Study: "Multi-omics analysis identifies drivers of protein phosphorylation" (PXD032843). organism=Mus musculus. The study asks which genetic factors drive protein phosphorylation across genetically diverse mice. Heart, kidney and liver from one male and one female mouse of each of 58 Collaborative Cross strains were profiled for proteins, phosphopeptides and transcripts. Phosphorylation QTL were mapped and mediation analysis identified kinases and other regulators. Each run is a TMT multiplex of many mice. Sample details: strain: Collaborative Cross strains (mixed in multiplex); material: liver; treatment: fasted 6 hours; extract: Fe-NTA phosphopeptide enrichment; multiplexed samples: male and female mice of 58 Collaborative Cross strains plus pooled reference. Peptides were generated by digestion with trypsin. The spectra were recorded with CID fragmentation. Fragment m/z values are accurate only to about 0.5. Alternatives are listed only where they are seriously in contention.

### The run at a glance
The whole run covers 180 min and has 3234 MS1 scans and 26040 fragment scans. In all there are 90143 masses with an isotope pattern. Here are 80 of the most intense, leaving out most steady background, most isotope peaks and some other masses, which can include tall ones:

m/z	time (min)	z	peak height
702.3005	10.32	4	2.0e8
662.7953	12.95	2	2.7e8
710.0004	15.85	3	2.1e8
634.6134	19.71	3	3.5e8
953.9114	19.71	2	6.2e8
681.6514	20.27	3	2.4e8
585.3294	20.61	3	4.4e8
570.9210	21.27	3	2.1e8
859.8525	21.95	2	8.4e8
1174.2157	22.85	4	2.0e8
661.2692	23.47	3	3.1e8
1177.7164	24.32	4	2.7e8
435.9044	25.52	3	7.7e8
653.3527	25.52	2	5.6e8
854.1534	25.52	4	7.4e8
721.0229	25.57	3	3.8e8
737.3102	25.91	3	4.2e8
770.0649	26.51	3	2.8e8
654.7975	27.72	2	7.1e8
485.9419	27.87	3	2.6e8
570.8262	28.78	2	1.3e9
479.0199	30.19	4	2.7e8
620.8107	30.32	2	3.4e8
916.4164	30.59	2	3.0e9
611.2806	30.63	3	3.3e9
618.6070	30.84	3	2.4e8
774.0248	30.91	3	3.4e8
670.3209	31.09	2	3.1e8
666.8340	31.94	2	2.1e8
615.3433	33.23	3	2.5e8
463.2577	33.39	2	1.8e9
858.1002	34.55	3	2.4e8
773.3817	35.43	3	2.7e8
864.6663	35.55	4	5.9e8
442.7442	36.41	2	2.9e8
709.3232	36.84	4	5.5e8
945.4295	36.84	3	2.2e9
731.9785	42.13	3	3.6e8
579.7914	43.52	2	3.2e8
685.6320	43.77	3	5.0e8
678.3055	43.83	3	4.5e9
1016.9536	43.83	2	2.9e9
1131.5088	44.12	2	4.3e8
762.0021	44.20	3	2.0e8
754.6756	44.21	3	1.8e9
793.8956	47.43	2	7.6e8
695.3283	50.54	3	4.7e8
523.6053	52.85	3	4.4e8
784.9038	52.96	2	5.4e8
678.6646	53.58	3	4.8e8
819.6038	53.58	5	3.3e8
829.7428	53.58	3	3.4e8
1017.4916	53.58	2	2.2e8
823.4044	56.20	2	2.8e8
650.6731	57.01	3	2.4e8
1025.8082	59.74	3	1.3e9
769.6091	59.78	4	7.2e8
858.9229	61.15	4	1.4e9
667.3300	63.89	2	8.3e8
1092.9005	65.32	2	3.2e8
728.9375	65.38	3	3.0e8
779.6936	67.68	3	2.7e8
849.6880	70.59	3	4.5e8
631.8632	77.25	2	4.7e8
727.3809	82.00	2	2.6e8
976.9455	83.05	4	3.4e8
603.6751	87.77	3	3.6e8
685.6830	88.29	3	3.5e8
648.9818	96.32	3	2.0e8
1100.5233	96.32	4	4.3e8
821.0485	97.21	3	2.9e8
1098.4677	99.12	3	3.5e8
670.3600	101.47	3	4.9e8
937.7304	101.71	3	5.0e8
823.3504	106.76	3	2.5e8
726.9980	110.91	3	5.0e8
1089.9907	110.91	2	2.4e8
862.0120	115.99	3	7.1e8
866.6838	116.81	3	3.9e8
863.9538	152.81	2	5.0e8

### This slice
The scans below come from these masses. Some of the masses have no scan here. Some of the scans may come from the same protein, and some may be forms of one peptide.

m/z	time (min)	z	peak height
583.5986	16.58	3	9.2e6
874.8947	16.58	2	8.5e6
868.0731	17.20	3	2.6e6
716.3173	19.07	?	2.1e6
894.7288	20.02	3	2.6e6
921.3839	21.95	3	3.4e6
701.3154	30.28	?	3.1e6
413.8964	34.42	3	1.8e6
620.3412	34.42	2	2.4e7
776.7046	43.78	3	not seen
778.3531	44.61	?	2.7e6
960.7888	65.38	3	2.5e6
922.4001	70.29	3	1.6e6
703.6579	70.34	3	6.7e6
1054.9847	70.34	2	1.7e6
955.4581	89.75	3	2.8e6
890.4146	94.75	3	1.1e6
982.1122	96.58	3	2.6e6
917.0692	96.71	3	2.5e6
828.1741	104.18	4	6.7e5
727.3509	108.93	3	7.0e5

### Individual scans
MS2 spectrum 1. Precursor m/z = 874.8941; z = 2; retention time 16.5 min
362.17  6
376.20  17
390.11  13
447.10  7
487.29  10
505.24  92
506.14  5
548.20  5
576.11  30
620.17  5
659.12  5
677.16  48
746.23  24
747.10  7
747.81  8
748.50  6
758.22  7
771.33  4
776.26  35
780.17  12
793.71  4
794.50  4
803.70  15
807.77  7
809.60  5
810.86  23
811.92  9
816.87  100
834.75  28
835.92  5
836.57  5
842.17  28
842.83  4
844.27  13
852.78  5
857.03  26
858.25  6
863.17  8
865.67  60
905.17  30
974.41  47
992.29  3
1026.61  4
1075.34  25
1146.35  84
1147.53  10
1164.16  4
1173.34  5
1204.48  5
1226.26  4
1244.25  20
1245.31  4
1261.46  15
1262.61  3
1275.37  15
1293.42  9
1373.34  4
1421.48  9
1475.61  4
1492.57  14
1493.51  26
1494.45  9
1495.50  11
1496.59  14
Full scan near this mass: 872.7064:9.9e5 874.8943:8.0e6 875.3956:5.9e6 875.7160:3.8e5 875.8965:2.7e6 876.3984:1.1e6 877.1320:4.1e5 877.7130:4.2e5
Top hit: [TMT6plex]-C[Carbamidomethyl]GETVES[Phospho]GDEK[TMT6plex] [99%]
What each peak is:
  505.24 y2
  1146.35 b9-H3PO4
  865.67 prec-H2O++
  677.16 b4 or y4
  974.41 y7-H3PO4
  776.26 b5
  576.11 b3
  905.17 b6
  1075.34 y8-H3PO4
  746.23 y5-H3PO4
  1244.25 b9
  376.20 y1
  1275.37 b10-H3PO4
  1261.46 y10-H3PO4
  844.27 y5
  390.11 b1
  1147.53 b9-H3PO4 isotope
  758.22 b5-H2O
  747.10 y5-H3PO4 isotope
  447.10 b2
  362.17 a1
  1173.34 y8
  548.20 a3
  506.14 y2 isotope
  1204.48 y9-H3PO4
  659.12 b4-H2O
  620.17 y3
  1245.31 b9 isotope
  1373.34 b10
  1226.26 b9-H2O
  1262.61 y10-H3PO4 isotope

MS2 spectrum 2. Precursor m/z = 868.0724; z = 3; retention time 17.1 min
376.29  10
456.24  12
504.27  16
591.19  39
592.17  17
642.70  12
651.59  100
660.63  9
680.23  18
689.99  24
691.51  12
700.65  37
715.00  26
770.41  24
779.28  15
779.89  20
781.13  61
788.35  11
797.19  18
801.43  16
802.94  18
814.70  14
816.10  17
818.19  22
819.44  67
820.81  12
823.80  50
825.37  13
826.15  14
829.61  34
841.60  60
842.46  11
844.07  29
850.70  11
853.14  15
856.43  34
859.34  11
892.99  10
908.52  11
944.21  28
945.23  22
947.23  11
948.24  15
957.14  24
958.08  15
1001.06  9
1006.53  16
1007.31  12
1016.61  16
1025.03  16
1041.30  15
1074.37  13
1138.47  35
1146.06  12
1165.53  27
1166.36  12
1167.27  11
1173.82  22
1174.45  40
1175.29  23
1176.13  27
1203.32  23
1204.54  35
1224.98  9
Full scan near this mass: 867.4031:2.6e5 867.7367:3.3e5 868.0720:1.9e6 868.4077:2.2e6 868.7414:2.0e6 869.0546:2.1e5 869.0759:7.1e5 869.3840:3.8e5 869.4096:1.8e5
Top hit: [TMT6plex]-PESNSAEGSDRS[Phospho]EEQVSGAK[TMT6plex] [90%]; alternatively [TMT6plex]-PESNSAEGS[Phospho]DRSEEQVSGAK[TMT6plex] [5%]
What each peak is, taking the likeliest candidate:
  591.19 y4
  700.65 y10++
  1138.47 y19++
  829.61 y13++
  944.21 b7
  957.14 b15++ or b16-H3PO4++
  1203.32 b10
  818.19 y6
  797.19 b6-H2O
  680.23 b11++
  592.17 y4 isotope
  504.27 y3
  801.43 y12++
  1006.53 b16++
  1025.03 y18-H3PO4++
  779.28 b13-H3PO4++
  947.23 y7
  892.99 b14++

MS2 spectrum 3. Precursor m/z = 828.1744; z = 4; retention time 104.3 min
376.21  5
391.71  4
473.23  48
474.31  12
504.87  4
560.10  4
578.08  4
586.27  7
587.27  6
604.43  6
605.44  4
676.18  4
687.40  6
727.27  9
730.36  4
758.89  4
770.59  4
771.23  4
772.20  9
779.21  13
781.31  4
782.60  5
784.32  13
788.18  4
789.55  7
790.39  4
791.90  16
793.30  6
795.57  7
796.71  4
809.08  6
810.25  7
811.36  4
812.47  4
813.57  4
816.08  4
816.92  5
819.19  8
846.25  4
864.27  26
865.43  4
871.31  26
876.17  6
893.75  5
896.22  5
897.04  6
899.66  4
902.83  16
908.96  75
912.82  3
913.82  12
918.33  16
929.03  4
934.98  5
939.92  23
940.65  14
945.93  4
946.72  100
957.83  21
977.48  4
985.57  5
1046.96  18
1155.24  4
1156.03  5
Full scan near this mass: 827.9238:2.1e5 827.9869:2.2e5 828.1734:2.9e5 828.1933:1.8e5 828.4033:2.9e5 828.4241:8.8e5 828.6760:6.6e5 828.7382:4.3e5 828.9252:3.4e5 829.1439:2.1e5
Top hit: [TMT6plex]-DEVQNEGTAAESDS[Phospho]PLK[TMT6plex]EDGLLPK[TMT6plex] [85%]; alternatively [TMT6plex]-DEVQNEGTAAES[Phospho]DSPLK[TMT6plex]EDGLLPK[TMT6plex] [5%]
What each peak is, taking the likeliest candidate:
  473.23 y2
  871.31 y6 or b15-H3PO4++
  779.21 b13-H2O++
  784.32 y10++
  474.31 y2 isotope
  586.27 y3
  376.21 y1

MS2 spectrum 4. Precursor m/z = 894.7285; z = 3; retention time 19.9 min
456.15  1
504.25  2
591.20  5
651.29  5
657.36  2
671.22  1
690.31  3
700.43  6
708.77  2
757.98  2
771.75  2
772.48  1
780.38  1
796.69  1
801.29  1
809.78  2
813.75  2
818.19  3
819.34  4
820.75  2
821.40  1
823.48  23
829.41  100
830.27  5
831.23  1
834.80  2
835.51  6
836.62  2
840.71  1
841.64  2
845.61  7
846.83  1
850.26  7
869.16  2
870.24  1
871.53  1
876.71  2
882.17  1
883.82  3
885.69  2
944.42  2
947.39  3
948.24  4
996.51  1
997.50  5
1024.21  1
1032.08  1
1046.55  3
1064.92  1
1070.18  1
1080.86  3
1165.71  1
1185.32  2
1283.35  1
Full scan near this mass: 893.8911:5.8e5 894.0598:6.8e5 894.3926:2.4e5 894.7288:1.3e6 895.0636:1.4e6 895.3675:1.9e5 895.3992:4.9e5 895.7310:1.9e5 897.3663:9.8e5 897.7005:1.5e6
Relative to scan 2, this peptide measures about 79.97 Da heavier. Shared peaks include that scan's b7, y4, y7 and y10++. Moved by the same mass, divided by the ion's charge: that scan's b16++ to 1046.55.
Top hit: [TMT6plex]-PESNSAEGS[Phospho]DRS[Phospho]EEQVSGAK[TMT6plex] [75%]; alternatively [TMT6plex]-PESNS[Phospho]AEGSDRS[Phospho]EEQVSGAK[TMT6plex] [20%]
What each peak is, taking the likeliest candidate:
  700.43 y10++
  591.20 y4
  997.50 b16-H3PO4++
  651.29 y10-H3PO4++
  948.24 b15-H3PO4++
  819.34 b13-H3PO4++
  947.39 y7
  883.82 b14-H3PO4++
  1046.55 b16++
  1080.86 b17-H2O++
  690.31 y5
  820.75 y13-H3PO4++
  708.77 y11-H3PO4++
  944.42 b7
  757.98 y11++

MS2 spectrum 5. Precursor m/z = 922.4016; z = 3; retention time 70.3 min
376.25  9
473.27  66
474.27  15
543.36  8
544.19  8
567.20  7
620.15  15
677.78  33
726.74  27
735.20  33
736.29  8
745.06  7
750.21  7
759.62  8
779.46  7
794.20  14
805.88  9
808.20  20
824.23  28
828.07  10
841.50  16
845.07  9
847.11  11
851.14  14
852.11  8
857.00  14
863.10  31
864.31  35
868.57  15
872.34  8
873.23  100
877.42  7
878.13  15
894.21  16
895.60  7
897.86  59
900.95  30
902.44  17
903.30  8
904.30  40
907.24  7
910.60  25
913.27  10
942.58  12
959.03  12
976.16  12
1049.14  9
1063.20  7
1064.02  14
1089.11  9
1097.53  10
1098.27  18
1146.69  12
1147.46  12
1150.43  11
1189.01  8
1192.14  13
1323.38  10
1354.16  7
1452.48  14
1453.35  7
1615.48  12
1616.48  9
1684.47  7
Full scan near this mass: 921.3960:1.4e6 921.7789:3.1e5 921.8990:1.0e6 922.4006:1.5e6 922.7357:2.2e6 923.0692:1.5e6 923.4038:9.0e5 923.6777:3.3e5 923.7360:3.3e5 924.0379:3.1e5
Top hit: [TMT6plex]-S[Phospho]VAS[Phospho]NQSEMEYSSLQDM[Oxidation]PK[TMT6plex] [60%]; alternatively [TMT6plex]-S[Phospho]VASNQS[Phospho]EMEYSSLQDM[Oxidation]PK[TMT6plex] [25%]; alternatively [TMT6plex]-SVAS[Phospho]NQS[Phospho]EMEYSSLQDM[Oxidation]PK[TMT6plex] [10%]
What each peak is, taking the likeliest candidate:
  473.27 y2
  735.20 y4
  677.78 b10-H3PO4++
  863.10 y5
  726.74 b10++
  808.20 b11++
  1098.27 b17-H3PO4++
  620.15 y3
  474.27 y2 isotope
  1452.48 b10
  1192.14 b8
  976.16 b6
  1146.69 b18-H3PO4++ or b17++
  1615.48 b11
  1150.43 y8
  1323.38 b9
  376.25 y1
  1616.48 b11 isotope
  759.62 b11-H3PO4++
  736.29 y4 isotope
  750.21 b5-H3PO4
  1453.35 b10 isotope
  1063.20 b7
  567.20 b3
  1684.47 b12-H2O

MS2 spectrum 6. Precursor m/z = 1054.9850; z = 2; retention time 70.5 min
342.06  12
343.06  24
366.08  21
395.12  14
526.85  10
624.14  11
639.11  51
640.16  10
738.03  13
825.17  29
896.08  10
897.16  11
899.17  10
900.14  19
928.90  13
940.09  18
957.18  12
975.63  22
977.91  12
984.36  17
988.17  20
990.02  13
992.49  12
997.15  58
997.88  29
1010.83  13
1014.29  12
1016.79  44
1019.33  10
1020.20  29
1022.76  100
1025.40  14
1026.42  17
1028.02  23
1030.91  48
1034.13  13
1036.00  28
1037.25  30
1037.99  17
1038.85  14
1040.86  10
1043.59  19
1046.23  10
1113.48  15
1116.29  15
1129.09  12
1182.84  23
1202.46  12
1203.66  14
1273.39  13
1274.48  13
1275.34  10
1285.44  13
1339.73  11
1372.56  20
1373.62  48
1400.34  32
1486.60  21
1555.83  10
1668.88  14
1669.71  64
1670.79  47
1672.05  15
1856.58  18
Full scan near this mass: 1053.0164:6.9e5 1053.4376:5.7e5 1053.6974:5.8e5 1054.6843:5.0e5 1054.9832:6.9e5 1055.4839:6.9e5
Top hit: [TMT6plex]-LPATSAESESAVIS[Phospho]DGEH [95%]
What each peak is:
  1669.71 y16 or b15-H3PO4
  639.11 y6-H3PO4
  343.06 b1
  1372.56 b12
  1025.40 y10-H3PO4
  1273.39 b11
  738.03 y7-H3PO4
  1274.48 b11 isotope
  1202.46 b10
  342.06 y3
  624.14 y5
  899.17 b7
  640.16 y6-H3PO4 isotope

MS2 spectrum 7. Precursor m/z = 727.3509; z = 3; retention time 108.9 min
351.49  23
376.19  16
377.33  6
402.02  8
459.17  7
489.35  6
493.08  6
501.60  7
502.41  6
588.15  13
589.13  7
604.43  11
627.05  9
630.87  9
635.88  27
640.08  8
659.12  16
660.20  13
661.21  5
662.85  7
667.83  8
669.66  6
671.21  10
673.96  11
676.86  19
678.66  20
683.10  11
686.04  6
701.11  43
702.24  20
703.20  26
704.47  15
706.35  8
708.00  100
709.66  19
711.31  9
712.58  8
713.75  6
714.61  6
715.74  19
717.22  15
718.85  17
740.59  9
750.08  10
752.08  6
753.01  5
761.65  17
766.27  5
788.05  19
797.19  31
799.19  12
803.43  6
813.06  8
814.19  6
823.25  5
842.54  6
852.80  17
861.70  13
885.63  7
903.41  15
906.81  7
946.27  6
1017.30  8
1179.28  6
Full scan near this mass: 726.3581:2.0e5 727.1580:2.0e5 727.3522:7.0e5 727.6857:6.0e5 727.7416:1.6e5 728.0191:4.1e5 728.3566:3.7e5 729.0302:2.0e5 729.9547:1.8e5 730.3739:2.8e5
Top hit: [Acetyl]-TEWEAAT[Phospho]PAVAETPDIK[TMT6plex] [90%]; alternatively [Acetyl]-TEWEAATPAVAET[Phospho]PDIK[TMT6plex] [5%]
What each peak is, taking the likeliest candidate:
  701.11 y4
  797.19 y13++ or b15-H3PO4++
  702.24 y4 isotope
  676.86 y11-H3PO4++
  761.65 y12++
  659.12 b5
  376.19 y1
  588.15 b4
  861.70 y14++
  604.43 y3
  740.59 b13++
  712.58 y12-H3PO4++
  459.17 b3
  589.13 b4 isotope
  489.35 y2
  377.33 y1 isotope

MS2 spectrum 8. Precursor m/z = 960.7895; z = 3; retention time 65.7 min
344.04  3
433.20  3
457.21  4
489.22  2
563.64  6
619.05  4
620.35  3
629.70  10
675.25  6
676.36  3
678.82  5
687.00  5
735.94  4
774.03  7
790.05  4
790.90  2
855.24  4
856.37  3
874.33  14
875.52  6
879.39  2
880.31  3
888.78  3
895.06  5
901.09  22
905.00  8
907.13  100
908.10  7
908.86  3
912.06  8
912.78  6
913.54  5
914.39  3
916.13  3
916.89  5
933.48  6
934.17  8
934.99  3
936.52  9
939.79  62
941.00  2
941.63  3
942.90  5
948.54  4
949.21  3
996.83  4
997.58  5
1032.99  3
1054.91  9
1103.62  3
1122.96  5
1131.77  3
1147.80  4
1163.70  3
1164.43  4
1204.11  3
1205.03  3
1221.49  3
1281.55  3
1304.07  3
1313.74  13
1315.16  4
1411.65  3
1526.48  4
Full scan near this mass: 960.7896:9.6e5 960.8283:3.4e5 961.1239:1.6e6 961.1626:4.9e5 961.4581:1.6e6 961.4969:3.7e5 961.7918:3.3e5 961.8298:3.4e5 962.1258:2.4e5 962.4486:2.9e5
Top hit: [TMT6plex]-NLPSSM[Oxidation]FVSSDDASRS[Phospho]PASGEGK[TMT6plex] [75%]; alternatively [TMT6plex]-NLPSSM[Oxidation]FVSSDDAS[Phospho]RSPASGEGK[TMT6plex] [10%]
What each peak is, taking the likeliest candidate:
  874.33 y7
  629.70 y11-H3PO4++
  687.00 y12-H3PO4++
  457.21 b2
  735.94 y12++
  1163.70 y21-H3PO4++
  433.20 y2
  1103.62 b8-H2O

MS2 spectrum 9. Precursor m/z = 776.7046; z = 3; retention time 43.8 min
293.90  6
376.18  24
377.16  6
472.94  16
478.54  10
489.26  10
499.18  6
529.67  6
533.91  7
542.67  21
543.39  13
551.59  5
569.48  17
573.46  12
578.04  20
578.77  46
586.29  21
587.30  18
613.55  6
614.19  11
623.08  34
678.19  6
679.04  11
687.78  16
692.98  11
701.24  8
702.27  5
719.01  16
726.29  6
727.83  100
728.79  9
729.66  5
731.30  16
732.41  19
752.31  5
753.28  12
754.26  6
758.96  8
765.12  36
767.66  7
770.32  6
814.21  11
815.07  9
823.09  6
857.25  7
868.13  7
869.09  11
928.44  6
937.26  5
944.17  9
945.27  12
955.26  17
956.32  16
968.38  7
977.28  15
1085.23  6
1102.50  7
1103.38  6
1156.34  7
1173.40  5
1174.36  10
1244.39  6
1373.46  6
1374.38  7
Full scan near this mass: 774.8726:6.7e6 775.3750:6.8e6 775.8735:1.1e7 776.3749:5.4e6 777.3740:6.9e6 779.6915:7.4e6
Top hit: [TMT6plex]-DEVQNEGTAAESDS[Phospho]PLK[TMT6plex] [99%]
What each peak is:
  578.77 y8++
  765.12 y13-H3PO4++
  623.08 b10++
  376.18 y1
  586.29 y3
  542.67 y7++ or b8-H2O++
  955.26 y6
  731.30 b12++
  687.78 b11++
  977.28 b16++
  753.28 y4
  692.98 y11++
  814.21 y13++
  489.26 y2
  701.24 b4
  1102.50 b8
  857.25 y6-H3PO4
  1373.46 b11
  529.67 y8-H3PO4++
  770.32 y5-H3PO4
  678.19 b11-H2O++
  1103.38 b8 isotope
  1244.39 b10
  754.26 y4 isotope
  1173.40 b9
  937.26 y6-H2O
  551.59 b8++

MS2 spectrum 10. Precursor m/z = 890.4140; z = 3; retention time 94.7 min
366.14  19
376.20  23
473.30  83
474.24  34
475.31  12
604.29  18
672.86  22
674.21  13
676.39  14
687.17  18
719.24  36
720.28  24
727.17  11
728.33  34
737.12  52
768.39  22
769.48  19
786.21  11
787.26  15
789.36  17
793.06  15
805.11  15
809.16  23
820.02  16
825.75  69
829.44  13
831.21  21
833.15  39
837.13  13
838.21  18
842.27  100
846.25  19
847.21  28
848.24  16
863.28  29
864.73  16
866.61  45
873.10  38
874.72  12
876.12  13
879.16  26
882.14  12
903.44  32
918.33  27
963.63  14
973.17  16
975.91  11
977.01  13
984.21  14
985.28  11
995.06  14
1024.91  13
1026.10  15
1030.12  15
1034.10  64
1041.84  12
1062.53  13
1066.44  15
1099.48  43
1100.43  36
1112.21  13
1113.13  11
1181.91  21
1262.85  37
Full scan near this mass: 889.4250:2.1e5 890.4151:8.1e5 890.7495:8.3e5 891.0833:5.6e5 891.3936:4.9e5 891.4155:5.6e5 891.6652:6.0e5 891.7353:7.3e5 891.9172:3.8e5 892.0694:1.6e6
Top hit: [TMT6plex]-SVASNQSEMEYSS[Phospho]LQDMPK[TMT6plex] [40%]; alternatively [TMT6plex]-SVASNQSEMEYS[Phospho]SLQDMPK[TMT6plex] [20%]; alternatively [TMT6plex]-SVAS[Phospho]NQSEMEYSSLQDMPK[TMT6plex] [15%]; alternatively [TMT6plex]-SVASNQS[Phospho]EMEYSSLQDMPK[TMT6plex] [10%]
What each peak is, taking the likeliest candidate:
  473.30 y2
  719.24 y4
  474.24 y2 isotope
  728.33 b11++
  903.44 b7
  376.20 y1
  846.25 b13-H2O++
  604.29 y3
  975.91 b15++

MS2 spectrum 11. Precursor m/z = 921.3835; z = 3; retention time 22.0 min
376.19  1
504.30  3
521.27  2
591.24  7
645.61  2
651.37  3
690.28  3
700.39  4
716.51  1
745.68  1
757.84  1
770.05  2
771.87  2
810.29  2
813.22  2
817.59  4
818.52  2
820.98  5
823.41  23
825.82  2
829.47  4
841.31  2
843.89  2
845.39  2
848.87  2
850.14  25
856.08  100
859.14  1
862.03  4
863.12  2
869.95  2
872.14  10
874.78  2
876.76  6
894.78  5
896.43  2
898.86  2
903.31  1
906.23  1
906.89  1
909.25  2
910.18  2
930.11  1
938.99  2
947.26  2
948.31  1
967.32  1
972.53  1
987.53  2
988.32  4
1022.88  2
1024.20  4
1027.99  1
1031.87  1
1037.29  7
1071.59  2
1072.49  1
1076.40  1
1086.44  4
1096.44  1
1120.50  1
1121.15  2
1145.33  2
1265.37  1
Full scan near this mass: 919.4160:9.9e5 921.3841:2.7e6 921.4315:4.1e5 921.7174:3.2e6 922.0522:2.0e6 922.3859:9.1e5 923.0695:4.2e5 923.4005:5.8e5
Top hit: [TMT6plex]-PES[Phospho]NSAEGS[Phospho]DRS[Phospho]EEQVSGAK[TMT6plex] [40%]; alternatively [TMT6plex]-PESNS[Phospho]AEGS[Phospho]DRS[Phospho]EEQVSGAK[TMT6plex] [40%]; alternatively [TMT6plex]-PES[Phospho]NS[Phospho]AEGSDRS[Phospho]EEQVSGAK[TMT6plex] [15%]
What each peak is, taking the likeliest candidate:
  591.24 y4
  820.98 y13-H3PO4++
  1086.44 b16++
  700.39 y10++
  1024.20 b7
  988.32 b15-H3PO4++
  690.28 y5
  651.37 y10-H3PO4++
  504.30 y3
  843.89 b12++
  869.95 y13++

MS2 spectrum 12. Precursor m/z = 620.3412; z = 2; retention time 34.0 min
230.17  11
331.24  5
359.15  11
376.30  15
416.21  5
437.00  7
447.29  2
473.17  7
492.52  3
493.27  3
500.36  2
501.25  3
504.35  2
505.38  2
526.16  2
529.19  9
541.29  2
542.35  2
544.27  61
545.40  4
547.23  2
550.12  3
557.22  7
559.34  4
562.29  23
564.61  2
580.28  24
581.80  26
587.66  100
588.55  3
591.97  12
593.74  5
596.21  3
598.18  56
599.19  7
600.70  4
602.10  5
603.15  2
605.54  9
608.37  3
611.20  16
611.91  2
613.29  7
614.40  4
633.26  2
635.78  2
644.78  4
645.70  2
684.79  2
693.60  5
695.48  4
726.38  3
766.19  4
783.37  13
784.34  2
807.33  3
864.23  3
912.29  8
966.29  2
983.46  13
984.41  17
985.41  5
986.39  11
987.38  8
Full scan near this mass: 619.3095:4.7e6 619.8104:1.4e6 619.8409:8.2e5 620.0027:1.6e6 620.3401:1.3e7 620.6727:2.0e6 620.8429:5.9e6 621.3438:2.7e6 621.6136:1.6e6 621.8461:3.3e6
Top hit: [TMT6plex]-EGLS[Phospho]PAK[TMT6plex] [99%]
What each peak is:
  544.27 y3
  598.18 b4-H3PO4
  611.20 prec-H2O++
  376.30 y1
  783.37 y6-H3PO4
  359.15 b1
  529.19 b3
  599.19 b4-H3PO4 isotope
  613.29 y4-H3PO4
  331.24 a1
  416.21 b2
  766.19 b6-H3PO4
  545.40 y3 isotope
  695.48 b5-H3PO4
  807.33 y5-NH3
  726.38 y5-H3PO4
  501.25 a3
  447.29 y2
  784.34 y6-H3PO4 isotope

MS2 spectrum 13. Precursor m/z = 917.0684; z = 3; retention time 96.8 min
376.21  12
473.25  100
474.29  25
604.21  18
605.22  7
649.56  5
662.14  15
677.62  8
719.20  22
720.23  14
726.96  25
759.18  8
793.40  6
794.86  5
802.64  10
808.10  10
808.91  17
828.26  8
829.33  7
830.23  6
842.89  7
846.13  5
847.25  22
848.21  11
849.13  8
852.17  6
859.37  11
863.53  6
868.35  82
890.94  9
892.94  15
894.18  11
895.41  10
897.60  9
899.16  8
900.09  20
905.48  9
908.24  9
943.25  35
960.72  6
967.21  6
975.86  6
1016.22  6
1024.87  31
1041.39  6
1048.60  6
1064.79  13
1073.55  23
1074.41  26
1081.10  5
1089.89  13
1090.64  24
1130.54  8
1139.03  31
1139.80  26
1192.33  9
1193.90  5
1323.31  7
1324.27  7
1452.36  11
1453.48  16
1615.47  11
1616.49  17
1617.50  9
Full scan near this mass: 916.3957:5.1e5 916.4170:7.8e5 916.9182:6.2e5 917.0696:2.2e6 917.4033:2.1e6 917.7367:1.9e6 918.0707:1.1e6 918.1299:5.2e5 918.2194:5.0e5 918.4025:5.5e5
Top hit: [TMT6plex]-SVAS[Phospho]NQS[Phospho]EMEYSSLQDMPK[TMT6plex] [45%]; alternatively [TMT6plex]-S[Phospho]VAS[Phospho]NQSEMEYSSLQDMPK[TMT6plex] [30%]; alternatively [TMT6plex]-S[Phospho]VASNQS[Phospho]EMEYSSLQDMPK[TMT6plex] [25%]
What each peak is, taking the likeliest candidate:
  473.25 y2
  868.35 a6
  943.25 b14-H2O++ or y6-NH3
  1139.03 b17++
  1024.87 b16-H3PO4++
  726.96 b10++
  474.29 y2 isotope
  1073.55 b16++
  847.25 y5
  719.20 y4
  604.21 y3
  662.14 b9++
  1089.89 b17-H3PO4++
  376.21 y1
  848.21 y5 isotope
  1452.36 b10
  1615.47 b11
  802.64 b12-H3PO4++
  808.10 b11++
  1192.33 b8
  677.62 b10-H3PO4++
  759.18 b11-H3PO4++
  842.89 b12-H2O++
  605.22 y3 isotope
  1324.27 b9 isotope
  1323.31 b9
  1048.60 y15++
  649.56 y9++
  846.13 b13-H3PO4++

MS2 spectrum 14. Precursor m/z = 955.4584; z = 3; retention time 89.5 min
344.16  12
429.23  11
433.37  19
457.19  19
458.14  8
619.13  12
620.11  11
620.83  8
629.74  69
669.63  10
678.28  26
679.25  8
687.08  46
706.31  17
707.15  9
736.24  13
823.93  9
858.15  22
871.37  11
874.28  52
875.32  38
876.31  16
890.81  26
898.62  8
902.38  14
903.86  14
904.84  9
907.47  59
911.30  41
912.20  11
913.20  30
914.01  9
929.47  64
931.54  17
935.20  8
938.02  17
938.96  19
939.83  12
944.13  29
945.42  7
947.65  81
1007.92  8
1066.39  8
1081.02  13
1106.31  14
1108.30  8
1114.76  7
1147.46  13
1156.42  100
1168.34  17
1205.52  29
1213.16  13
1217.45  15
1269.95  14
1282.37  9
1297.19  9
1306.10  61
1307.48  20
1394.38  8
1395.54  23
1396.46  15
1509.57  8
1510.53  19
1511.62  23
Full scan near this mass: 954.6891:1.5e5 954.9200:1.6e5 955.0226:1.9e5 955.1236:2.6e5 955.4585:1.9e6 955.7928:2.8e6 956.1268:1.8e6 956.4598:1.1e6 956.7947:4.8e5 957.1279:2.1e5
Top hit: [TMT6plex]-NLPSSMFVSSDDASRS[Phospho]PASGEGK[TMT6plex] [80%]; alternatively [TMT6plex]-NLPSSMFVSSDDAS[Phospho]RSPASGEGK[TMT6plex] [15%]
What each peak is, taking the likeliest candidate:
  1156.42 y20++
  629.74 y11-H3PO4++
  874.28 y7
  687.08 y12-H3PO4++
  678.28 y11++
  457.19 b2
  433.37 y2
  706.31 y5
  344.16 b1
  619.13 y4
  429.23 a2
  871.37 y15-H2O++
  707.15 y5 isotope
  1509.57 b12
  1394.38 b11

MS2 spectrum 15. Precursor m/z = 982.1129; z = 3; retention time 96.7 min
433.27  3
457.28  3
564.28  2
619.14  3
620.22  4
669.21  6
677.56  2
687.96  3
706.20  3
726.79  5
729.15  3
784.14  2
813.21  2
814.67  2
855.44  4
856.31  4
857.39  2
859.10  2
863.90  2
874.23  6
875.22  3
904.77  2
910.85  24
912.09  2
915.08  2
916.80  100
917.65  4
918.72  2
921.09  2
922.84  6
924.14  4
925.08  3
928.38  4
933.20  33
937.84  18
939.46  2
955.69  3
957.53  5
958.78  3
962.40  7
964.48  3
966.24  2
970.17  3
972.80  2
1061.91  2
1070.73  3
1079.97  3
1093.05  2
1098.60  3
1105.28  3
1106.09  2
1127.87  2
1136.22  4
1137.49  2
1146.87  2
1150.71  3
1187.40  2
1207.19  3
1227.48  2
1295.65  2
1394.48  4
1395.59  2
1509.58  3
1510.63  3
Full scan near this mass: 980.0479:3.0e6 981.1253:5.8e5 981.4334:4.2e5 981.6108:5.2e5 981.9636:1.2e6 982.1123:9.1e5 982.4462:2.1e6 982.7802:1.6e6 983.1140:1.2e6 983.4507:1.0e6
Top hit: [TMT6plex]-NLPSSMFVSSDDAS[Phospho]RS[Phospho]PASGEGK[TMT6plex] [60%]; alternatively [TMT6plex]-NLPSSMFVSSDDASRS[Phospho]PAS[Phospho]GEGK[TMT6plex] [20%]; alternatively [TMT6plex]-NLPSSMFVSSDDAS[Phospho]RSPAS[Phospho]GEGK[TMT6plex] [5%]
What each peak is, taking the likeliest candidate:
  669.21 y11-H3PO4++
  726.79 y12-H3PO4++
  1394.48 b11
  1509.58 b12
  1510.63 b12 isotope
  706.20 y5
  433.27 y2
  1070.73 b18-H3PO4++
  619.14 y4
  457.28 b2
  1395.59 b11 isotope
  784.14 y13-H3PO4++

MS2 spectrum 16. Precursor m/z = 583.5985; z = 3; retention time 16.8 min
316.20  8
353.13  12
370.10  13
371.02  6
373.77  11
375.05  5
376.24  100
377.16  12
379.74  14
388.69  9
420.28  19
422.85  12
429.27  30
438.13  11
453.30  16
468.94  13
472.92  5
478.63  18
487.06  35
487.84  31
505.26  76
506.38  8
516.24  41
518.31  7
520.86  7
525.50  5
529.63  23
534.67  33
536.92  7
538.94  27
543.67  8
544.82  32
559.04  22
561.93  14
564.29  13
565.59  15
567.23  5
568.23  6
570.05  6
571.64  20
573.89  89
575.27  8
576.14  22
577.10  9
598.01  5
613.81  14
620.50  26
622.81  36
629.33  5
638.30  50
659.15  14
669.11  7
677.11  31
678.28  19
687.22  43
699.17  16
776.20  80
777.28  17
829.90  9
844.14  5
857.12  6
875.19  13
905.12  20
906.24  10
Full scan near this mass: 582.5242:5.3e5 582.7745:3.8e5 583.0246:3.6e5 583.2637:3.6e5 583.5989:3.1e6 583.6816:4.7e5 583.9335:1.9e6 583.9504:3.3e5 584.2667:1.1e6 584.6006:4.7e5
Same neutral mass as scan 1, in a different charge state and at about the same time. Recurring here: that scan's b3, b5, b6, y1, y2 and y5.
Top hit: [TMT6plex]-C[Carbamidomethyl]GETVES[Phospho]GDEK[TMT6plex] [99%]
What each peak is:
  376.24 y1
  573.89 b9-H3PO4++
  776.20 b5
  505.26 y2
  638.30 b10-H3PO4++
  687.22 b10++
  516.24 b8-H3PO4++
  622.81 b9++
  487.06 y6++
  677.11 y4 or b4
  576.14 b3
  905.12 b6
  777.28 b5 isotope
  453.30 b6++
  659.15 b4-H2O or y4-H2O
  379.74 b5-H2O++
  613.81 b9-H2O++
  377.16 y1 isotope
  422.85 y5++
  373.77 y5-H3PO4++
  438.13 y6-H3PO4++
  906.24 b6 isotope
  577.10 b3 isotope
  388.69 b5++
  506.38 y2 isotope
  844.14 y5

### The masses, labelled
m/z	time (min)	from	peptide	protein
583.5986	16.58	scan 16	[TMT6plex]-C[Carbamidomethyl]GETVES[Phospho]GDEK[TMT6plex]	Dbr1
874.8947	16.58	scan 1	[TMT6plex]-C[Carbamidomethyl]GETVES[Phospho]GDEK[TMT6plex]	Dbr1
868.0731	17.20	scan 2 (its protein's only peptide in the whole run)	[TMT6plex]-PESNSAEGSDRS[Phospho]EEQVSGAK[TMT6plex] (site uncertain)	Hacl1 (rests on one peptide)
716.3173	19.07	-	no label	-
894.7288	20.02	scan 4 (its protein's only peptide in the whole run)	[TMT6plex]-PESNSAEGS[Phospho]DRS[Phospho]EEQVSGAK[TMT6plex] (site uncertain)	Hacl1 (rests on one peptide)
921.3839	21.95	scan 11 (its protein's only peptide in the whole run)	[TMT6plex]-PES[Phospho]NSAEGS[Phospho]DRS[Phospho]EEQVSGAK[TMT6plex] (site uncertain)	Hacl1 (rests on one peptide)
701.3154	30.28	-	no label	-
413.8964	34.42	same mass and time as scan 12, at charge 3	[TMT6plex]-EGLS[Phospho]PAK[TMT6plex]	Prp4k
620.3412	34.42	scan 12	[TMT6plex]-EGLS[Phospho]PAK[TMT6plex]	Prp4k
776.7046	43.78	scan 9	[TMT6plex]-DEVQNEGTAAESDS[Phospho]PLK[TMT6plex]	Ccar2
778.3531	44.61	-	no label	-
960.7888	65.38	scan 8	[TMT6plex]-NLPSSM[Oxidation]FVSSDDASRS[Phospho]PASGEGK[TMT6plex] (site uncertain)	Dbr1
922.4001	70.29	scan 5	[TMT6plex]-S[Phospho]VAS[Phospho]NQSEMEYSSLQDM[Oxidation]PK[TMT6plex] (site uncertain)	Ccar2
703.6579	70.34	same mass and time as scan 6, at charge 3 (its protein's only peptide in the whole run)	[TMT6plex]-LPATSAESESAVIS[Phospho]DGEH	Hmgcs1 (rests on one peptide)
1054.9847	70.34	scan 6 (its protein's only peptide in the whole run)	[TMT6plex]-LPATSAESESAVIS[Phospho]DGEH	Hmgcs1 (rests on one peptide)
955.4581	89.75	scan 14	[TMT6plex]-NLPSSMFVSSDDASRS[Phospho]PASGEGK[TMT6plex] (site uncertain)	Dbr1
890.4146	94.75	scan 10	[TMT6plex]-SVASNQSEMEYSS[Phospho]LQDMPK[TMT6plex] (site uncertain)	Ccar2
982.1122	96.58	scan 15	[TMT6plex]-NLPSSMFVSSDDAS[Phospho]RS[Phospho]PASGEGK[TMT6plex] (site uncertain)	Dbr1
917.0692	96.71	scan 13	[TMT6plex]-SVAS[Phospho]NQS[Phospho]EMEYSSLQDMPK[TMT6plex] (site uncertain)	Ccar2
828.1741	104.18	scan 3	[TMT6plex]-DEVQNEGTAAESDS[Phospho]PLK[TMT6plex]EDGLLPK[TMT6plex] (site uncertain)	Ccar2
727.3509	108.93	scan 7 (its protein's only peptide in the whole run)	[Acetyl]-TEWEAAT[Phospho]PAVAETPDIK[TMT6plex] (site uncertain)	Rps5 (rests on one peptide)

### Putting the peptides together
- Scans 1, 8, 14, 15 and 16: 2 peptides of Lariat debranching enzyme (Dbr1, Q923B1). These scans cover residues 476-509 of its 550 residues.
- Scans 3, 5, 9, 10 and 13: 3 peptides of Cell cycle and apoptosis regulator protein 2 (Ccar2, Q8VDP4). These scans cover residues 599-622 and 674-692 of its 922 residues.